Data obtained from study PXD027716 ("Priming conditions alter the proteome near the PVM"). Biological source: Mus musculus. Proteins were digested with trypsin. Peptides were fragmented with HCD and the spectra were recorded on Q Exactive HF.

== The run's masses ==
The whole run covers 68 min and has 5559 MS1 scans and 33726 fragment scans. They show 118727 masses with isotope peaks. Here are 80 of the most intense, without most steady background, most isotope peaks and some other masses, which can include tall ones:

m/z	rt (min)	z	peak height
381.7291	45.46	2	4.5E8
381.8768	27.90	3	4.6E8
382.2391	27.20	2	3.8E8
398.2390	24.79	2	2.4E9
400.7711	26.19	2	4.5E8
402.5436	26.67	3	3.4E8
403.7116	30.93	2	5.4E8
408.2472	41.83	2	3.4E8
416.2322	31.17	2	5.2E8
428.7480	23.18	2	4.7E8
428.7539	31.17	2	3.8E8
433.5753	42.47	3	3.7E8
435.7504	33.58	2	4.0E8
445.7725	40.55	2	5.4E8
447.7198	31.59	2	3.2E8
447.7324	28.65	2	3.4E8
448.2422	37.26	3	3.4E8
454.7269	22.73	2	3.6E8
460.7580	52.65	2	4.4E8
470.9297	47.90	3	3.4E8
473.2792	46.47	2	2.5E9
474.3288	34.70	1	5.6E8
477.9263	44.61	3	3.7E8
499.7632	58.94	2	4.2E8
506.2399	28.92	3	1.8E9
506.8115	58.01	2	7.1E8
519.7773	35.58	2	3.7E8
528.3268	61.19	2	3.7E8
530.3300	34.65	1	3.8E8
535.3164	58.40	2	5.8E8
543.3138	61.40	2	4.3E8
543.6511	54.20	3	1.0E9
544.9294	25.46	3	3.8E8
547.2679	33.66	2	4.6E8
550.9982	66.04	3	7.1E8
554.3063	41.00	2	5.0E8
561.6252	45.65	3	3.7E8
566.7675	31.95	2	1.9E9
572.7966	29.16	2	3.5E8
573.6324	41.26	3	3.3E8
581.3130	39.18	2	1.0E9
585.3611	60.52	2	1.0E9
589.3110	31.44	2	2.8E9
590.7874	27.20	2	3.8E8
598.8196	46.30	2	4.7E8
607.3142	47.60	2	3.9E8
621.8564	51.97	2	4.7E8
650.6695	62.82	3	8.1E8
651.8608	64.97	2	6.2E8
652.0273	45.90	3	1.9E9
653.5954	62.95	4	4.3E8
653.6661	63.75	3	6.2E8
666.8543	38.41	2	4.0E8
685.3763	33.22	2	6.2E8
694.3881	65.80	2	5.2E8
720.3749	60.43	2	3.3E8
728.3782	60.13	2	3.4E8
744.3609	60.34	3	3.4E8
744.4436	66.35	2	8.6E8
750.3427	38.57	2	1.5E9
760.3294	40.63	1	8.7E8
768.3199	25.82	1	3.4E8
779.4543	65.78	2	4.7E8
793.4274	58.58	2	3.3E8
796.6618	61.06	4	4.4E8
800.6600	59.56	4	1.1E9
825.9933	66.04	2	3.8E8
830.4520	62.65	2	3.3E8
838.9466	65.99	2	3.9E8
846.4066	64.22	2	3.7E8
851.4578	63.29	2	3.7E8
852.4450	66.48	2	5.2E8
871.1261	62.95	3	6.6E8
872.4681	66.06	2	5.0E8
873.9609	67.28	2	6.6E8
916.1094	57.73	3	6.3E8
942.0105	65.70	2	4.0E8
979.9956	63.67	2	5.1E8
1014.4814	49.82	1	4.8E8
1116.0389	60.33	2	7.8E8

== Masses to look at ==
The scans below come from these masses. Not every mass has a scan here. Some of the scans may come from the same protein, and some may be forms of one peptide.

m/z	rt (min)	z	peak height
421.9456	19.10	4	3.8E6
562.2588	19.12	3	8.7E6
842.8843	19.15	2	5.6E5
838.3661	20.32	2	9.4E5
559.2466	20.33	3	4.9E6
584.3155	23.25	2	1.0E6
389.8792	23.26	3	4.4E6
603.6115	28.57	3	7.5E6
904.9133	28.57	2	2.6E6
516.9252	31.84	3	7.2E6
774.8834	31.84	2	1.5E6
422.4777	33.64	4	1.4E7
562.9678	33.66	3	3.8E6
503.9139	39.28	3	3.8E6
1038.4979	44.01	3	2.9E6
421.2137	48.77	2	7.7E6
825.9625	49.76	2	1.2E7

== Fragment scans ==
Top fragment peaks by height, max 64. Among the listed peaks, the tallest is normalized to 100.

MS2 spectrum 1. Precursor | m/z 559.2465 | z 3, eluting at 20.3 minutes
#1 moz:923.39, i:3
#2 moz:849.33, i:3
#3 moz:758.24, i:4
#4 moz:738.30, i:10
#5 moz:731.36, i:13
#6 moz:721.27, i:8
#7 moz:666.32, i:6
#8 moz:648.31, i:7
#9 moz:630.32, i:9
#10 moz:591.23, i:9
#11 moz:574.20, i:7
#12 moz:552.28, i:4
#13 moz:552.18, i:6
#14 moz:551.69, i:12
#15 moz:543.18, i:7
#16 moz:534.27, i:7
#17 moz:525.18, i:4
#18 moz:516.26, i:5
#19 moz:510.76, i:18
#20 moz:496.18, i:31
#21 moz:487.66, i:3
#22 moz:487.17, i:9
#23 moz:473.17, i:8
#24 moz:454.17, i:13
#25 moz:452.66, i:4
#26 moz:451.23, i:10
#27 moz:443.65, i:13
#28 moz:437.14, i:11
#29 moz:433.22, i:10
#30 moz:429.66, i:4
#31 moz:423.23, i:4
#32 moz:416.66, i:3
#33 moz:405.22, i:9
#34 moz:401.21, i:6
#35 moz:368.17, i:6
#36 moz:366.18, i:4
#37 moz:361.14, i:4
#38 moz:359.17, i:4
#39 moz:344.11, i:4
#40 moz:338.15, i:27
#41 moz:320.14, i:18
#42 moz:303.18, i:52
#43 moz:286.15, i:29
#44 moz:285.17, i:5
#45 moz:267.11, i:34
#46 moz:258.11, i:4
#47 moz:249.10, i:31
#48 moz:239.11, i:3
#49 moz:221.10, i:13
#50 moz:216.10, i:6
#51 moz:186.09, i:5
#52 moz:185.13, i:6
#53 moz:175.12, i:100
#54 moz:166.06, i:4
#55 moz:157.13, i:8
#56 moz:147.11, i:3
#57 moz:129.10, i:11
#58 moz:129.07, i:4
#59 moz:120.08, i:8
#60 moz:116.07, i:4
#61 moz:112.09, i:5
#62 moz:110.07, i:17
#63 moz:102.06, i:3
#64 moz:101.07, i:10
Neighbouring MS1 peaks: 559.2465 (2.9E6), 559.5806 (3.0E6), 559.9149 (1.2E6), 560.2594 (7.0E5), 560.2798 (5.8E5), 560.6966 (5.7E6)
Identified fragments: y1 175.12, y2 303.18, y3 454.17, y4 591.23, y5 738.30, y7 923.39, b2 267.11, b3 338.15, b4 451.23, b5 552.28, b6 666.32, y2-H2O 285.17, y2-NH3 286.15, y3-NH3 437.14, y4-NH3 574.20, y5-NH3 721.27, y5-NH3^2 361.14, y6-NH3 849.33, b2-H2O 249.10, b3-H2O 320.14, b4-H2O 433.22, b5-H2O 534.27, b6-H2O 648.31, b7-H2O^2 368.17, a1 102.06, a2 239.11, a4 423.23, int. AI-CO 157.13, int. AI 185.13, int. GQ 186.09, int. TN 216.10, immonium Q 101.07, immonium H 110.07, immonium R-NH3 112.09, immonium F 120.08
Best candidate: EHAITNSGQFHC(triox)QR - 90%
From: Nck-associated protein 1-like (Nckap1l, Q8K1X4)

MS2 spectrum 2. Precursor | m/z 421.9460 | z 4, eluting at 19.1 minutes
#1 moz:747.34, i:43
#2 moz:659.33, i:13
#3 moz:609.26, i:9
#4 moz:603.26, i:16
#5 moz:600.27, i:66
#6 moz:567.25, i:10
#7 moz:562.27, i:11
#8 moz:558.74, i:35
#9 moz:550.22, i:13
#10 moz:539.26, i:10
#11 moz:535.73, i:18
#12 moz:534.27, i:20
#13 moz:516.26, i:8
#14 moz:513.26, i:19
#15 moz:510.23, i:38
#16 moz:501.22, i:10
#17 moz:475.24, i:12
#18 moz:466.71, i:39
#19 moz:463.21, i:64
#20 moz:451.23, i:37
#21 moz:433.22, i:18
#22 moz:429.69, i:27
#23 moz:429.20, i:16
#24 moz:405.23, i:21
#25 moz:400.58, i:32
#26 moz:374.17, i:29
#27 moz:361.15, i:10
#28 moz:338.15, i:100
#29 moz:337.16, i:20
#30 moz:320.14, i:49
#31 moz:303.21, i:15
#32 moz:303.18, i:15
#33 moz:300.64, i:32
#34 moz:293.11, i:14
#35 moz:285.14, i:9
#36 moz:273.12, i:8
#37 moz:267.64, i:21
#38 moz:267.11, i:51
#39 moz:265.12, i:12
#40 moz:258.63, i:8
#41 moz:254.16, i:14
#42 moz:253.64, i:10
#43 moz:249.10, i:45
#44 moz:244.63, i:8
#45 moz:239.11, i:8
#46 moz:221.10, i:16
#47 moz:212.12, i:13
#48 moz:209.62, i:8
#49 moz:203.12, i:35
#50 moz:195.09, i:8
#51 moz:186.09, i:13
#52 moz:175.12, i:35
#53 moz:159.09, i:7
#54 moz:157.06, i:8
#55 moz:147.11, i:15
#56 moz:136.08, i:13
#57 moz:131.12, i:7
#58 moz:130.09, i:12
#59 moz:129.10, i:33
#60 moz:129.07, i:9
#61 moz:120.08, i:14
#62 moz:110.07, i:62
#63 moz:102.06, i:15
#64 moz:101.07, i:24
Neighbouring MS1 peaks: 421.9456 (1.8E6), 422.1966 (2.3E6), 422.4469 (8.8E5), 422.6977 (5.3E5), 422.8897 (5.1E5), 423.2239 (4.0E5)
Against scan 1, this peptide measures about 9.04 Da heavier. Shared peaks include scan 1's b2, b3, b4, y1 and y2. Shifted by that mass: that scan's y3 to 463.21, y4 to 600.27, y5 to 747.34.
Identified fragments: y1 175.12, y2 303.18, y3 463.21, y4 600.27, y4^2 300.64, y5 747.34, y5^2 374.17, y7^2 466.71, y8^2 510.23, y9^2 567.25, b2 267.11, b3 338.15, b4 451.23, y6-NH3^2 429.69, y8-H2O^2 501.22, y9-NH3^2 558.74, y10-NH3^2 609.26, b2-H2O 249.10, b3-H2O 320.14, b4-H2O 433.22, b5-H2O 534.27, b5-H2O^2 267.64, a1 102.06, a2 239.11, int. GQ 186.09, int. SGQ 273.12, int. FH 285.14, immonium Q 101.07, immonium H 110.07, immonium F 120.08
Best candidate: EHAITNSGQFHC(cam)QR - 99%
From: Nck-associated protein 1-like (Nckap1l, Q8K1X4)
Probably mixed in: RPM(ox)SDPSWNR (3+, m/z 421.20): b2 254.16, y3 475.24, y4 562.27, b5 603.26, y5 659.33

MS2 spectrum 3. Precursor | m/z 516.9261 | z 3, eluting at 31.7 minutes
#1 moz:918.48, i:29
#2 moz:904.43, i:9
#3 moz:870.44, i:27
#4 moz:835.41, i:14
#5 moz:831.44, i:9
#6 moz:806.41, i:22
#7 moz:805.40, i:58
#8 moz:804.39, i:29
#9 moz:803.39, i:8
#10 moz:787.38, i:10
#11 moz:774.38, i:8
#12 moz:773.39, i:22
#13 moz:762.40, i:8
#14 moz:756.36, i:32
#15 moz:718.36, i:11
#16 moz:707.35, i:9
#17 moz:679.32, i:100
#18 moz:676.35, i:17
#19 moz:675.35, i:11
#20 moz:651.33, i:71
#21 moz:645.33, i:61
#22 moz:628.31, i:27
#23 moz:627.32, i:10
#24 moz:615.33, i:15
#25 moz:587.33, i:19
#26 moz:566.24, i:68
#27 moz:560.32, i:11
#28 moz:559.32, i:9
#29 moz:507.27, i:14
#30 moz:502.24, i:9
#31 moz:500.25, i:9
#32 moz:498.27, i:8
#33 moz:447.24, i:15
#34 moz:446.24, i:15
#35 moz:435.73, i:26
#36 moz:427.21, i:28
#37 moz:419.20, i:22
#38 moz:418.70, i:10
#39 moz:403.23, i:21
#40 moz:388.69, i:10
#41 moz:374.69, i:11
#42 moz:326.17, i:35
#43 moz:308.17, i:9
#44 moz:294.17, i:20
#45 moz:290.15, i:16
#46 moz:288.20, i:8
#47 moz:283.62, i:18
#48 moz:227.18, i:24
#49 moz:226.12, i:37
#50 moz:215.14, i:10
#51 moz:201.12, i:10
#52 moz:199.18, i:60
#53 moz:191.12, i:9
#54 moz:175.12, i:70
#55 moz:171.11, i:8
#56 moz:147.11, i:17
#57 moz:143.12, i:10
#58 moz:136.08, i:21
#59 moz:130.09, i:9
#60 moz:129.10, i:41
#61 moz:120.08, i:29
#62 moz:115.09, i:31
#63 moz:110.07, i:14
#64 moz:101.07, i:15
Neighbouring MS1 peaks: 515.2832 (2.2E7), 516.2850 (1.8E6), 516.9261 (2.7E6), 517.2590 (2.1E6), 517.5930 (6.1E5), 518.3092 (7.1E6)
Identified fragments: y1 175.12, y2 290.15, y3 403.23, y5 645.33, y6 773.39, y7 870.44, y7^2 435.73, b3 419.20, b4 566.24, b4^2 283.62, b5 679.32, b6^2 388.69, b7 904.43, y4-NH3 500.25, y5-H2O 627.32, y5-NH3 628.31, y6-NH3 756.36, y7-NH3^2 427.21, b4-CH4SO 502.24, b5-CH4SO 615.33, a5 651.33, int. PQ 226.12, immonium Q 101.07, immonium F 120.08
Best candidate: FRDM(ox)LPQQNIDR - 99%
From: Stimulator of interferon genes protein (Sting1, Q3TBT3)

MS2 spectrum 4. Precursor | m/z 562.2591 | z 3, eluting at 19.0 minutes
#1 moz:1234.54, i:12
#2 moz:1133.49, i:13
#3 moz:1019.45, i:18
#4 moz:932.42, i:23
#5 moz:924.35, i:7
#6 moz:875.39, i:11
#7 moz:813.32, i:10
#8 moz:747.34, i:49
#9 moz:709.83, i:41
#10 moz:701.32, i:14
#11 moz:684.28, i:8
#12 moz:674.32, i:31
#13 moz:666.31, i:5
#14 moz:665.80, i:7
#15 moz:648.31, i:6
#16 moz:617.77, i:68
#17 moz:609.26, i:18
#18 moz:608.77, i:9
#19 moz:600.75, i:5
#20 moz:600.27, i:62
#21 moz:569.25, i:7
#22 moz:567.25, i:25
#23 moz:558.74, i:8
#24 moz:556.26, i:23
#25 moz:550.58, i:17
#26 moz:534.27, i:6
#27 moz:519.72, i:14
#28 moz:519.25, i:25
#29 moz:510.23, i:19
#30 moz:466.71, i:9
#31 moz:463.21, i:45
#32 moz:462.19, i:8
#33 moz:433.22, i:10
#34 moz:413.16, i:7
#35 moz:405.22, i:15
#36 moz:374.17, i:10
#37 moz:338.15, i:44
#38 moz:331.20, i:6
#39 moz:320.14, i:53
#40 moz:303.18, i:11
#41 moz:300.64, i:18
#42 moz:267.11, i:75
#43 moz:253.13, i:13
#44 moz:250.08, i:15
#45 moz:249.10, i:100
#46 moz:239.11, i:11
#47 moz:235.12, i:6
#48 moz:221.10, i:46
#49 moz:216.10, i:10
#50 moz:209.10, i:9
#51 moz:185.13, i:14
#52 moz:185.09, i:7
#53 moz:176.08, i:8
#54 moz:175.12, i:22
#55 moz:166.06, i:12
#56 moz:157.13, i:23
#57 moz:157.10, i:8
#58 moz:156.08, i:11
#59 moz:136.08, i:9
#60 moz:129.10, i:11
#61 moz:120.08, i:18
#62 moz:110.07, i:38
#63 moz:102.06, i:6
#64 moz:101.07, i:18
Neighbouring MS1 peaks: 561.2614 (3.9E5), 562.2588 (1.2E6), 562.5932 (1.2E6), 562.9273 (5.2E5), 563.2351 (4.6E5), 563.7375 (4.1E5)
Same neutral mass as scan 2, in a different charge state and at about the same time. Shared peaks include scan 2's y3, y4, y4^2, y5, y5^2, y7^2, y8^2 and y9^2.
Identified fragments: y1 175.12, y2 303.18, y3 463.21, y4 600.27, y4^2 300.64, y5 747.34, y5^2 374.17, y6 875.39, y7 932.42, y7^2 466.71, y8 1019.45, y8^2 510.23, y9 1133.49, y9^2 567.25, y10 1234.54, y10^2 617.77, y11^2 674.32, y12^2 709.83, y13^3 519.25, b2 267.11, b3 338.15, y9-NH3^2 558.74, y10-H2O^2 608.77, y10-NH3^2 609.26, y11-NH3^2 665.80, y12-NH3^2 701.32, b2-H2O 249.10, b3-H2O 320.14, b4-H2O 433.22, b5-H2O 534.27, b6-H2O 648.31, a1 102.06, a2 239.11, parent-H2O^3 556.26, int. AI-CO 157.13, int. AI 185.13, int. HA 209.10, int. TN 216.10, immonium Q 101.07, immonium H 110.07, immonium F 120.08
Best candidate: EHAITNSGQFHC(cam)QR - 99%
From: Nck-associated protein 1-like (Nckap1l, Q8K1X4)
Probably mixed in: SPQEDGVC(cam)PH (2+, m/z 563.24): y1 156.08, b2 185.09, y2 253.13, y3 413.16, y5 569.25, y6 684.28, y7 813.32

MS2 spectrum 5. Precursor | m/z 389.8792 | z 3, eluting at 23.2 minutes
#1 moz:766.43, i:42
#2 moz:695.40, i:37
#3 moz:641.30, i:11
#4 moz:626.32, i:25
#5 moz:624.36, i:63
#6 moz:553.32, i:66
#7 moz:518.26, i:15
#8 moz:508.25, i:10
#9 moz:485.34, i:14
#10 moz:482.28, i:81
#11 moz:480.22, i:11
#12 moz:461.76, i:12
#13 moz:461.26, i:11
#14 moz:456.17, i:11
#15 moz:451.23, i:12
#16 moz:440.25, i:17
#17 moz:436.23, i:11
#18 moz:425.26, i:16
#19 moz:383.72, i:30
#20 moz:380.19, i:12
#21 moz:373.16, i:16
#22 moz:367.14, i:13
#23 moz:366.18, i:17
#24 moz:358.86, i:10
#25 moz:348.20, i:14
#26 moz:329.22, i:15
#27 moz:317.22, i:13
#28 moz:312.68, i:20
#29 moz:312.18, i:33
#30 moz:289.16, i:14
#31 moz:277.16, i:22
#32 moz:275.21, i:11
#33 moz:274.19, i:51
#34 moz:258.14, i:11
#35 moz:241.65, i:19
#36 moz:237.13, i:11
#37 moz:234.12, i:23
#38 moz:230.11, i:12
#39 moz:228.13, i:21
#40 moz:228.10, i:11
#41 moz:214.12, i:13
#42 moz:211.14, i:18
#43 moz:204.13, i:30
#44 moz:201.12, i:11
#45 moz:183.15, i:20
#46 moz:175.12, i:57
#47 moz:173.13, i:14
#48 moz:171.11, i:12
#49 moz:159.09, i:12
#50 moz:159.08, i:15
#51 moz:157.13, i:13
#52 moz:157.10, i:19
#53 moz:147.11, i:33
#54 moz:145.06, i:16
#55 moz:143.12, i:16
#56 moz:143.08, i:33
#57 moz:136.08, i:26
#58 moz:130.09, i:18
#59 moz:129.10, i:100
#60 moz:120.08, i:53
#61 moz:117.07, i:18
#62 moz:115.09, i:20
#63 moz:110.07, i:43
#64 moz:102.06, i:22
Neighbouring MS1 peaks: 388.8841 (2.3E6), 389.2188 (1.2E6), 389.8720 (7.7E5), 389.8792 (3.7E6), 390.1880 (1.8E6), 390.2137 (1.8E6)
Identified fragments: y1 175.12, y2 312.18, y3 425.26, y4 482.28, y4^2 241.65, y5 553.32, y5^2 277.16, y6 624.36, y6^2 312.68, y7 695.40, y7^2 348.20, y8 766.43, y8^2 383.72, y10^2 461.76, b2 145.06, b3-H2O 228.10, a2 117.07, int. AA-CO 115.09, int. GV-CO 129.10, int. AA 143.08, int. VA-CO 143.12, int. GV 157.10, int. TG 159.08, int. VA 171.11, int. AAA 214.12, int. GVA 228.13, int. TGV 258.14, immonium H 110.07
Best candidate: GSTGVAAAAGLHR - 99%
From: Alpha-N-acetylglucosaminidase (Naglu, O88325)

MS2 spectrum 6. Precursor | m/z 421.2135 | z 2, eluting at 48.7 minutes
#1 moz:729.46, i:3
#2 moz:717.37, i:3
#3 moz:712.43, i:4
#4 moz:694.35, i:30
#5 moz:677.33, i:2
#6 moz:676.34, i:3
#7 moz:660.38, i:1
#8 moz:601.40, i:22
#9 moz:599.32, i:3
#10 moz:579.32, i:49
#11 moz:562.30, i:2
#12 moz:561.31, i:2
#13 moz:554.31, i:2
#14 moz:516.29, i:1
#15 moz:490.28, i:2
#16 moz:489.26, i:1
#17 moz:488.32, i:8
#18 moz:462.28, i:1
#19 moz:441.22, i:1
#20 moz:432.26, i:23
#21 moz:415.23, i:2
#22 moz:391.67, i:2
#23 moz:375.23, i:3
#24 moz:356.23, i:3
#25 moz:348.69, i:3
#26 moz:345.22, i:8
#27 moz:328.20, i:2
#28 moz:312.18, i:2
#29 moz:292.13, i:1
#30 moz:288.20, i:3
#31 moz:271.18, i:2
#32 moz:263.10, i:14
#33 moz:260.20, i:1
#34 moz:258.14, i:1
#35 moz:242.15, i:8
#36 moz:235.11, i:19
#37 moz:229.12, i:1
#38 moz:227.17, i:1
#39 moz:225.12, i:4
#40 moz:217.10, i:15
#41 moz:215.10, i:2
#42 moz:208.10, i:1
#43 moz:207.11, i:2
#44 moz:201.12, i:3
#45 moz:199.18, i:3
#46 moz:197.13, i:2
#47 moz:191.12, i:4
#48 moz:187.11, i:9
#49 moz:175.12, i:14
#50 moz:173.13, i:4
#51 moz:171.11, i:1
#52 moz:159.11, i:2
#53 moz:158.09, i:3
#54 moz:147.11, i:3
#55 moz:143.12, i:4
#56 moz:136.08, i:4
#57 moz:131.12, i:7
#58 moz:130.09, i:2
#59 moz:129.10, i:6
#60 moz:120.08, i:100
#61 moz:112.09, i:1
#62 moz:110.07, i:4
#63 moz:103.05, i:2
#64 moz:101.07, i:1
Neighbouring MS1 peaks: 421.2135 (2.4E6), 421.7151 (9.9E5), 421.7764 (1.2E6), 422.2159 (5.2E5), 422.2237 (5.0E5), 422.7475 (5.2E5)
Identified fragments: y1 175.12, y2 288.20, y3 345.22, y4 432.26, y5 579.32, y6 694.35, b2 263.10, y1-NH3 158.09, y2-NH3 271.18, y3-NH3 328.20, y4-NH3 415.23, y5-H2O 561.31, y5-NH3 562.30, y6-H2O 676.34, a2 235.11, int. GL-CO 143.12, int. GL 171.11, int. SGL 258.14, int. FSG 292.13, immonium R-NH3 112.09, immonium F 120.08
Best candidate: FDFSGLR - 99%
From: Nck-associated protein 1-like (Nckap1l, Q8K1X4)

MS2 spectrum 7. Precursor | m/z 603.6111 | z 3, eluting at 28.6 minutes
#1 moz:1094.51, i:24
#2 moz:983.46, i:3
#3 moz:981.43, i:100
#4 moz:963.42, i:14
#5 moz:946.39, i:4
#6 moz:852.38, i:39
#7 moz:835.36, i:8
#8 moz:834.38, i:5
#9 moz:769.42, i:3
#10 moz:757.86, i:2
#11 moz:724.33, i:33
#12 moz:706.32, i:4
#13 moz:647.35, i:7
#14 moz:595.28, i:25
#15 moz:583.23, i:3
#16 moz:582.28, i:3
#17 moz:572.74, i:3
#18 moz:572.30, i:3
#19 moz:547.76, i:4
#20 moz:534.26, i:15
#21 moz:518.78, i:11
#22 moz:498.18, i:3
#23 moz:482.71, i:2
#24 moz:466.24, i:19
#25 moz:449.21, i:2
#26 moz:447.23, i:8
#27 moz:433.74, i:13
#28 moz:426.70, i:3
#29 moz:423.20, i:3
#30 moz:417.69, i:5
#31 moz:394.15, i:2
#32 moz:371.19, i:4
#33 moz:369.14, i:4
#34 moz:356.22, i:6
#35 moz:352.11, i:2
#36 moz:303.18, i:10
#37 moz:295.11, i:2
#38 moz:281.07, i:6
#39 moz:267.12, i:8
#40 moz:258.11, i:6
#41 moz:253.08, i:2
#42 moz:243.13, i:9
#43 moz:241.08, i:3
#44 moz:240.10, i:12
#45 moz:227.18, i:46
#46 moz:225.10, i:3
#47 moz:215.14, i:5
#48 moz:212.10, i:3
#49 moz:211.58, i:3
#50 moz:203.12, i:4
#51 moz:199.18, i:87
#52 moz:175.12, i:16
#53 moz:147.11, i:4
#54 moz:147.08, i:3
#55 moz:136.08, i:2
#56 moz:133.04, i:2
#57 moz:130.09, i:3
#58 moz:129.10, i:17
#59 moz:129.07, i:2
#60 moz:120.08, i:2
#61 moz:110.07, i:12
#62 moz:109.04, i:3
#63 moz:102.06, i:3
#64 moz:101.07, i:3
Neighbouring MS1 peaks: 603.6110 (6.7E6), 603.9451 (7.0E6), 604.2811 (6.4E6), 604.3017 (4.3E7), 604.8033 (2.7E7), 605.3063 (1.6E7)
Identified fragments: y1 175.12, y5 447.23, y6 534.26, y7 647.35, y14^2 757.86, b2 295.11, b9-H2O^2 572.74, a2 267.12, immonium Q 101.07, immonium H 110.07, immonium F 120.08
Best candidate: M(ox)FNQLHNNM(ox)LSGAGSR - 90%
From: Stimulator of interferon genes protein (Sting1, Q3TBT3)

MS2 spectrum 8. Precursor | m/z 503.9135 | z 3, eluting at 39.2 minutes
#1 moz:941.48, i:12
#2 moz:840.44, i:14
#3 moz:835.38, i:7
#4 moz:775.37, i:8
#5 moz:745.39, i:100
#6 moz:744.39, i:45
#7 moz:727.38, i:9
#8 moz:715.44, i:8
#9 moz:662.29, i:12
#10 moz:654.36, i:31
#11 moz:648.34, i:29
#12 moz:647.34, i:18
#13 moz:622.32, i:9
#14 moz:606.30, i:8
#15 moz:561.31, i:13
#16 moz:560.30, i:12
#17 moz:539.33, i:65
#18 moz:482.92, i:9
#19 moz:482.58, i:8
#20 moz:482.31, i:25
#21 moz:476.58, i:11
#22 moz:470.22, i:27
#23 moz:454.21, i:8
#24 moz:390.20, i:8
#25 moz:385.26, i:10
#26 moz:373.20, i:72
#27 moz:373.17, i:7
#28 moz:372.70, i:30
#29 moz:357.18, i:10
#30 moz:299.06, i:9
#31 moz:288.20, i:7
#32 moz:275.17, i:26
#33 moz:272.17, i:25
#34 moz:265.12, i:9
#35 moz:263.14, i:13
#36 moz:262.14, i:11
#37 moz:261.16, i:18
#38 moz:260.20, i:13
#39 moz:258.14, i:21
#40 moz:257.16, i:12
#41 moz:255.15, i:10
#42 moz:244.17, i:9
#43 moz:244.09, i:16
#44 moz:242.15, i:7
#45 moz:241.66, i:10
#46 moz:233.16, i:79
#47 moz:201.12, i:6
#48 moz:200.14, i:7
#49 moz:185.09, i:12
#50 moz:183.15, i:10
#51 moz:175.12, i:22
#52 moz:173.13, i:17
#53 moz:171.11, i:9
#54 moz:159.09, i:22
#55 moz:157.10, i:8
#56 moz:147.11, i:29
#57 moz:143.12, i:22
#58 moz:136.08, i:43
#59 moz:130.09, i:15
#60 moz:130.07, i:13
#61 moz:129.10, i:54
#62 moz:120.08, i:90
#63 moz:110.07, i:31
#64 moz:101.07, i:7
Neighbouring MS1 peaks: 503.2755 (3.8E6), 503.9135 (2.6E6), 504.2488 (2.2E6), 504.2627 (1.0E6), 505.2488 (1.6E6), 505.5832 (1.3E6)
Identified fragments: y1 175.12, y2 272.17, y3 385.26, y4 482.31, y4^2 241.66, y5 539.33, y6 654.36, y7 840.44, y8 941.48, y2-NH3 255.15, b6-CH4SO 606.30, parent-CH4SO^3 482.58, immonium H 110.07, immonium W 159.09, parent-CH4SO^3 M+1 482.92
Best candidate: M(ox)GNLHTWDGPLPR - 99%
From: Alpha-N-acetylglucosaminidase (Naglu, O88325)

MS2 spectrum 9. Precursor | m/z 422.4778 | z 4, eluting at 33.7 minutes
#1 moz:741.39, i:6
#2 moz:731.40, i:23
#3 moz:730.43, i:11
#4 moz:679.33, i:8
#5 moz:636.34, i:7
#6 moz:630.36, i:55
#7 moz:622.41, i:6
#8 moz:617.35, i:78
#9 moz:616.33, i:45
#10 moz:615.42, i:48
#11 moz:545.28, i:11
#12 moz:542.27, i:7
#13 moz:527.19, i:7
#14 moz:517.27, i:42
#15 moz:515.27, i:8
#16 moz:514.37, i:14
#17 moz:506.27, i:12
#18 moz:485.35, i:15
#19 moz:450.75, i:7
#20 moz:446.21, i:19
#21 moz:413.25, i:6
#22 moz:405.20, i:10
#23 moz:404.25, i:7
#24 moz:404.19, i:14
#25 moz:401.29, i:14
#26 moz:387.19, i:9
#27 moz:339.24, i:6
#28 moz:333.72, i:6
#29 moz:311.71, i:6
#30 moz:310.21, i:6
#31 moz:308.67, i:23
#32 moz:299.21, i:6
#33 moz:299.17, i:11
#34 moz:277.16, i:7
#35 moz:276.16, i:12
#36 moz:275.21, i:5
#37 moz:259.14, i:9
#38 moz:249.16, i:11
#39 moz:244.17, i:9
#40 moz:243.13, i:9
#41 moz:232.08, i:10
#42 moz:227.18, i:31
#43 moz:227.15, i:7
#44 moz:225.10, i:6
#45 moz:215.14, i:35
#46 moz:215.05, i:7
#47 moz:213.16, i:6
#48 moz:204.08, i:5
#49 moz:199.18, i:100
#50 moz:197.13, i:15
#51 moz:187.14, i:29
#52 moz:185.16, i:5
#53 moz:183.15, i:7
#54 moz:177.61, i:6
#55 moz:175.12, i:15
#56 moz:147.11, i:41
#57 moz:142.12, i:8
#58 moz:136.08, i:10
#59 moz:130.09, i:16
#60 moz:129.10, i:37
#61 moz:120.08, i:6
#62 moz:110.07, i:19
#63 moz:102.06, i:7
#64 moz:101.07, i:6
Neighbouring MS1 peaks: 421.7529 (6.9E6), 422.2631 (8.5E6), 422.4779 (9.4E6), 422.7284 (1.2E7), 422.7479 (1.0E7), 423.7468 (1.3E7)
Identified fragments: y1 147.11, y2 275.21, y4 485.35, y5 622.41, y5^2 311.71, y7^2 450.75, y8^2 515.27, y12^3 506.27, b3 299.17, b4 446.21, b5 545.28, y1-H2O 129.10, y1-NH3 130.09, immonium Q 101.07, immonium E 102.06, immonium H 110.07, immonium Y 136.08
Best candidate: LGQM(ox)VLEYDHPLKK - 99%
From: Nck-associated protein 1-like (Nckap1l, Q8K1X4)
Probably mixed in: LTILNDR (2+, m/z 422.75): y1 175.12, b2 215.14, y3 404.19, y4 517.27, y5 630.36, y6 731.40

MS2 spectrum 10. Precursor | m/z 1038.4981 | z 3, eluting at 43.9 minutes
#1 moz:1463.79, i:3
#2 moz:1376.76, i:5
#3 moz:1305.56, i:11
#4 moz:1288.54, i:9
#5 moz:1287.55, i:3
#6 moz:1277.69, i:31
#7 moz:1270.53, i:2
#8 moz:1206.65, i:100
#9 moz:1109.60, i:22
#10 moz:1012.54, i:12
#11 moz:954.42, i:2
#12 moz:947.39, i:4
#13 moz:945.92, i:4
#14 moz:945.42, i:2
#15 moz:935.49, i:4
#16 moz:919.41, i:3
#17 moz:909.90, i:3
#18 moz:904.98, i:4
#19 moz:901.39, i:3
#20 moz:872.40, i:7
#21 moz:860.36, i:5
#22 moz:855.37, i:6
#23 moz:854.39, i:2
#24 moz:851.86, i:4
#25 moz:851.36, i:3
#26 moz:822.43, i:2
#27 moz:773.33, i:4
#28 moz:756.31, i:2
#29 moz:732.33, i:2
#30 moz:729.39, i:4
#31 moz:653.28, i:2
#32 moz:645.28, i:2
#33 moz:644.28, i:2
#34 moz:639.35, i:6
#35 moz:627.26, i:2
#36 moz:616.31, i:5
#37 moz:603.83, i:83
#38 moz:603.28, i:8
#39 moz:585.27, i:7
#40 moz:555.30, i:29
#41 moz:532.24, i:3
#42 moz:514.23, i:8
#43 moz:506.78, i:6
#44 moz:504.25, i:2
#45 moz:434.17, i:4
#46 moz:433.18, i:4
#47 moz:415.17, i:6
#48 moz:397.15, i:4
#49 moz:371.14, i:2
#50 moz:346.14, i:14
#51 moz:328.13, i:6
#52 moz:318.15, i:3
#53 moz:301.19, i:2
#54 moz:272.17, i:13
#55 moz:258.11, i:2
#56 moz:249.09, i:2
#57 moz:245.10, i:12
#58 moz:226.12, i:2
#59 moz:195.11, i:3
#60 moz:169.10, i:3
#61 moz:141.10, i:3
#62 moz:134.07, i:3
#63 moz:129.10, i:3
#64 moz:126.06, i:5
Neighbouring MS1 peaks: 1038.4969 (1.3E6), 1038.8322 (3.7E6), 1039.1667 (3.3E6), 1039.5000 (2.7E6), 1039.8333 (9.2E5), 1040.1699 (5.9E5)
Identified fragments: y2 272.17, y5 616.31, y6 729.39, y9 1012.54, y9^2 506.78, y10 1109.60, y10^2 555.30, y11 1206.65, y11^2 603.83, y12 1277.69, y12^2 639.35, y13 1376.76, y14 1463.79, b2 258.11, b5 644.28, b6 773.33, b7 872.40, b11 1305.56, b11^2 653.28, b17^2 954.42, b5-NH3 627.26, b6-NH3 756.31, b7-H2O 854.39, b7-NH3 855.37, b11-H2O 1287.55, b11-NH3 1288.54, b15-H2O^2 860.36, b16-H2O^2 909.90, b17-H2O^2 945.42, b17-NH3^2 945.92, int. AP-CO 141.10, int. AP 169.10, int. PP 195.11, int. PM(ox) 245.10, int. TM(ox) 249.09, int. PM(ox)T-H2O 328.13, int. PM(ox)T 346.14, int. PM(ox)TS 433.18, int. TM(ox)NA 434.17, int. PM(ox)TSV 532.24, int. PM(ox)TSVA 603.28
Best candidate: QEEKEEVTM(ox)NAPM(ox)TSVAPPPSVLSQEPR - 99%
From: Stimulator of interferon genes protein (Sting1, Q3TBT3)

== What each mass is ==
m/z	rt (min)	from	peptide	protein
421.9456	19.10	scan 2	EHAITNSGQFHC(cam)QR	Nckap1l
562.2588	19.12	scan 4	EHAITNSGQFHC(cam)QR	Nckap1l
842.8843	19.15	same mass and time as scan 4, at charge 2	EHAITNSGQFHC(cam)QR	Nckap1l
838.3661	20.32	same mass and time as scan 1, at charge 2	EHAITNSGQFHC(triox)QR	Nckap1l
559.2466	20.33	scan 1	EHAITNSGQFHC(triox)QR	Nckap1l
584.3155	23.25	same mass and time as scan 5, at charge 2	GSTGVAAAAGLHR	Naglu
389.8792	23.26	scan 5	GSTGVAAAAGLHR	Naglu
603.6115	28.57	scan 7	M(ox)FNQLHNNM(ox)LSGAGSR	Sting1
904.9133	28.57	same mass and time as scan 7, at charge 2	M(ox)FNQLHNNM(ox)LSGAGSR	Sting1
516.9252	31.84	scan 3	FRDM(ox)LPQQNIDR	Sting1
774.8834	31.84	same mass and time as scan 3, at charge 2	FRDM(ox)LPQQNIDR	Sting1
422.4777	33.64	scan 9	LGQM(ox)VLEYDHPLKK	Nckap1l
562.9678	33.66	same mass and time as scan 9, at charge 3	LGQM(ox)VLEYDHPLKK	Nckap1l
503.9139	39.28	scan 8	M(ox)GNLHTWDGPLPR	Naglu
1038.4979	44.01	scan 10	QEEKEEVTM(ox)NAPM(ox)TSVAPPPSVLSQEPR	Sting1
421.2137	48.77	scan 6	FDFSGLR	Nckap1l
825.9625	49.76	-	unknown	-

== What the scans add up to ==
- Scans 1, 2, 4, 6 and 9: 3 peptides of Nck-associated protein 1-like (Nckap1l, Q8K1X4). These scans cover residues 176-189, 327-340 and 480-486 of its 1134 residues.
- Scans 3, 7 and 10: 3 peptides of Stimulator of interferon genes protein (Sting1, Q3TBT3). These scans cover residues 180-195, 220-231 and 334-361 of its 378 residues.
- Scans 5 and 8: 2 peptides of Alpha-N-acetylglucosaminidase (Naglu, O88325). These scans cover residues 77-89 and 202-214 of its 739 residues.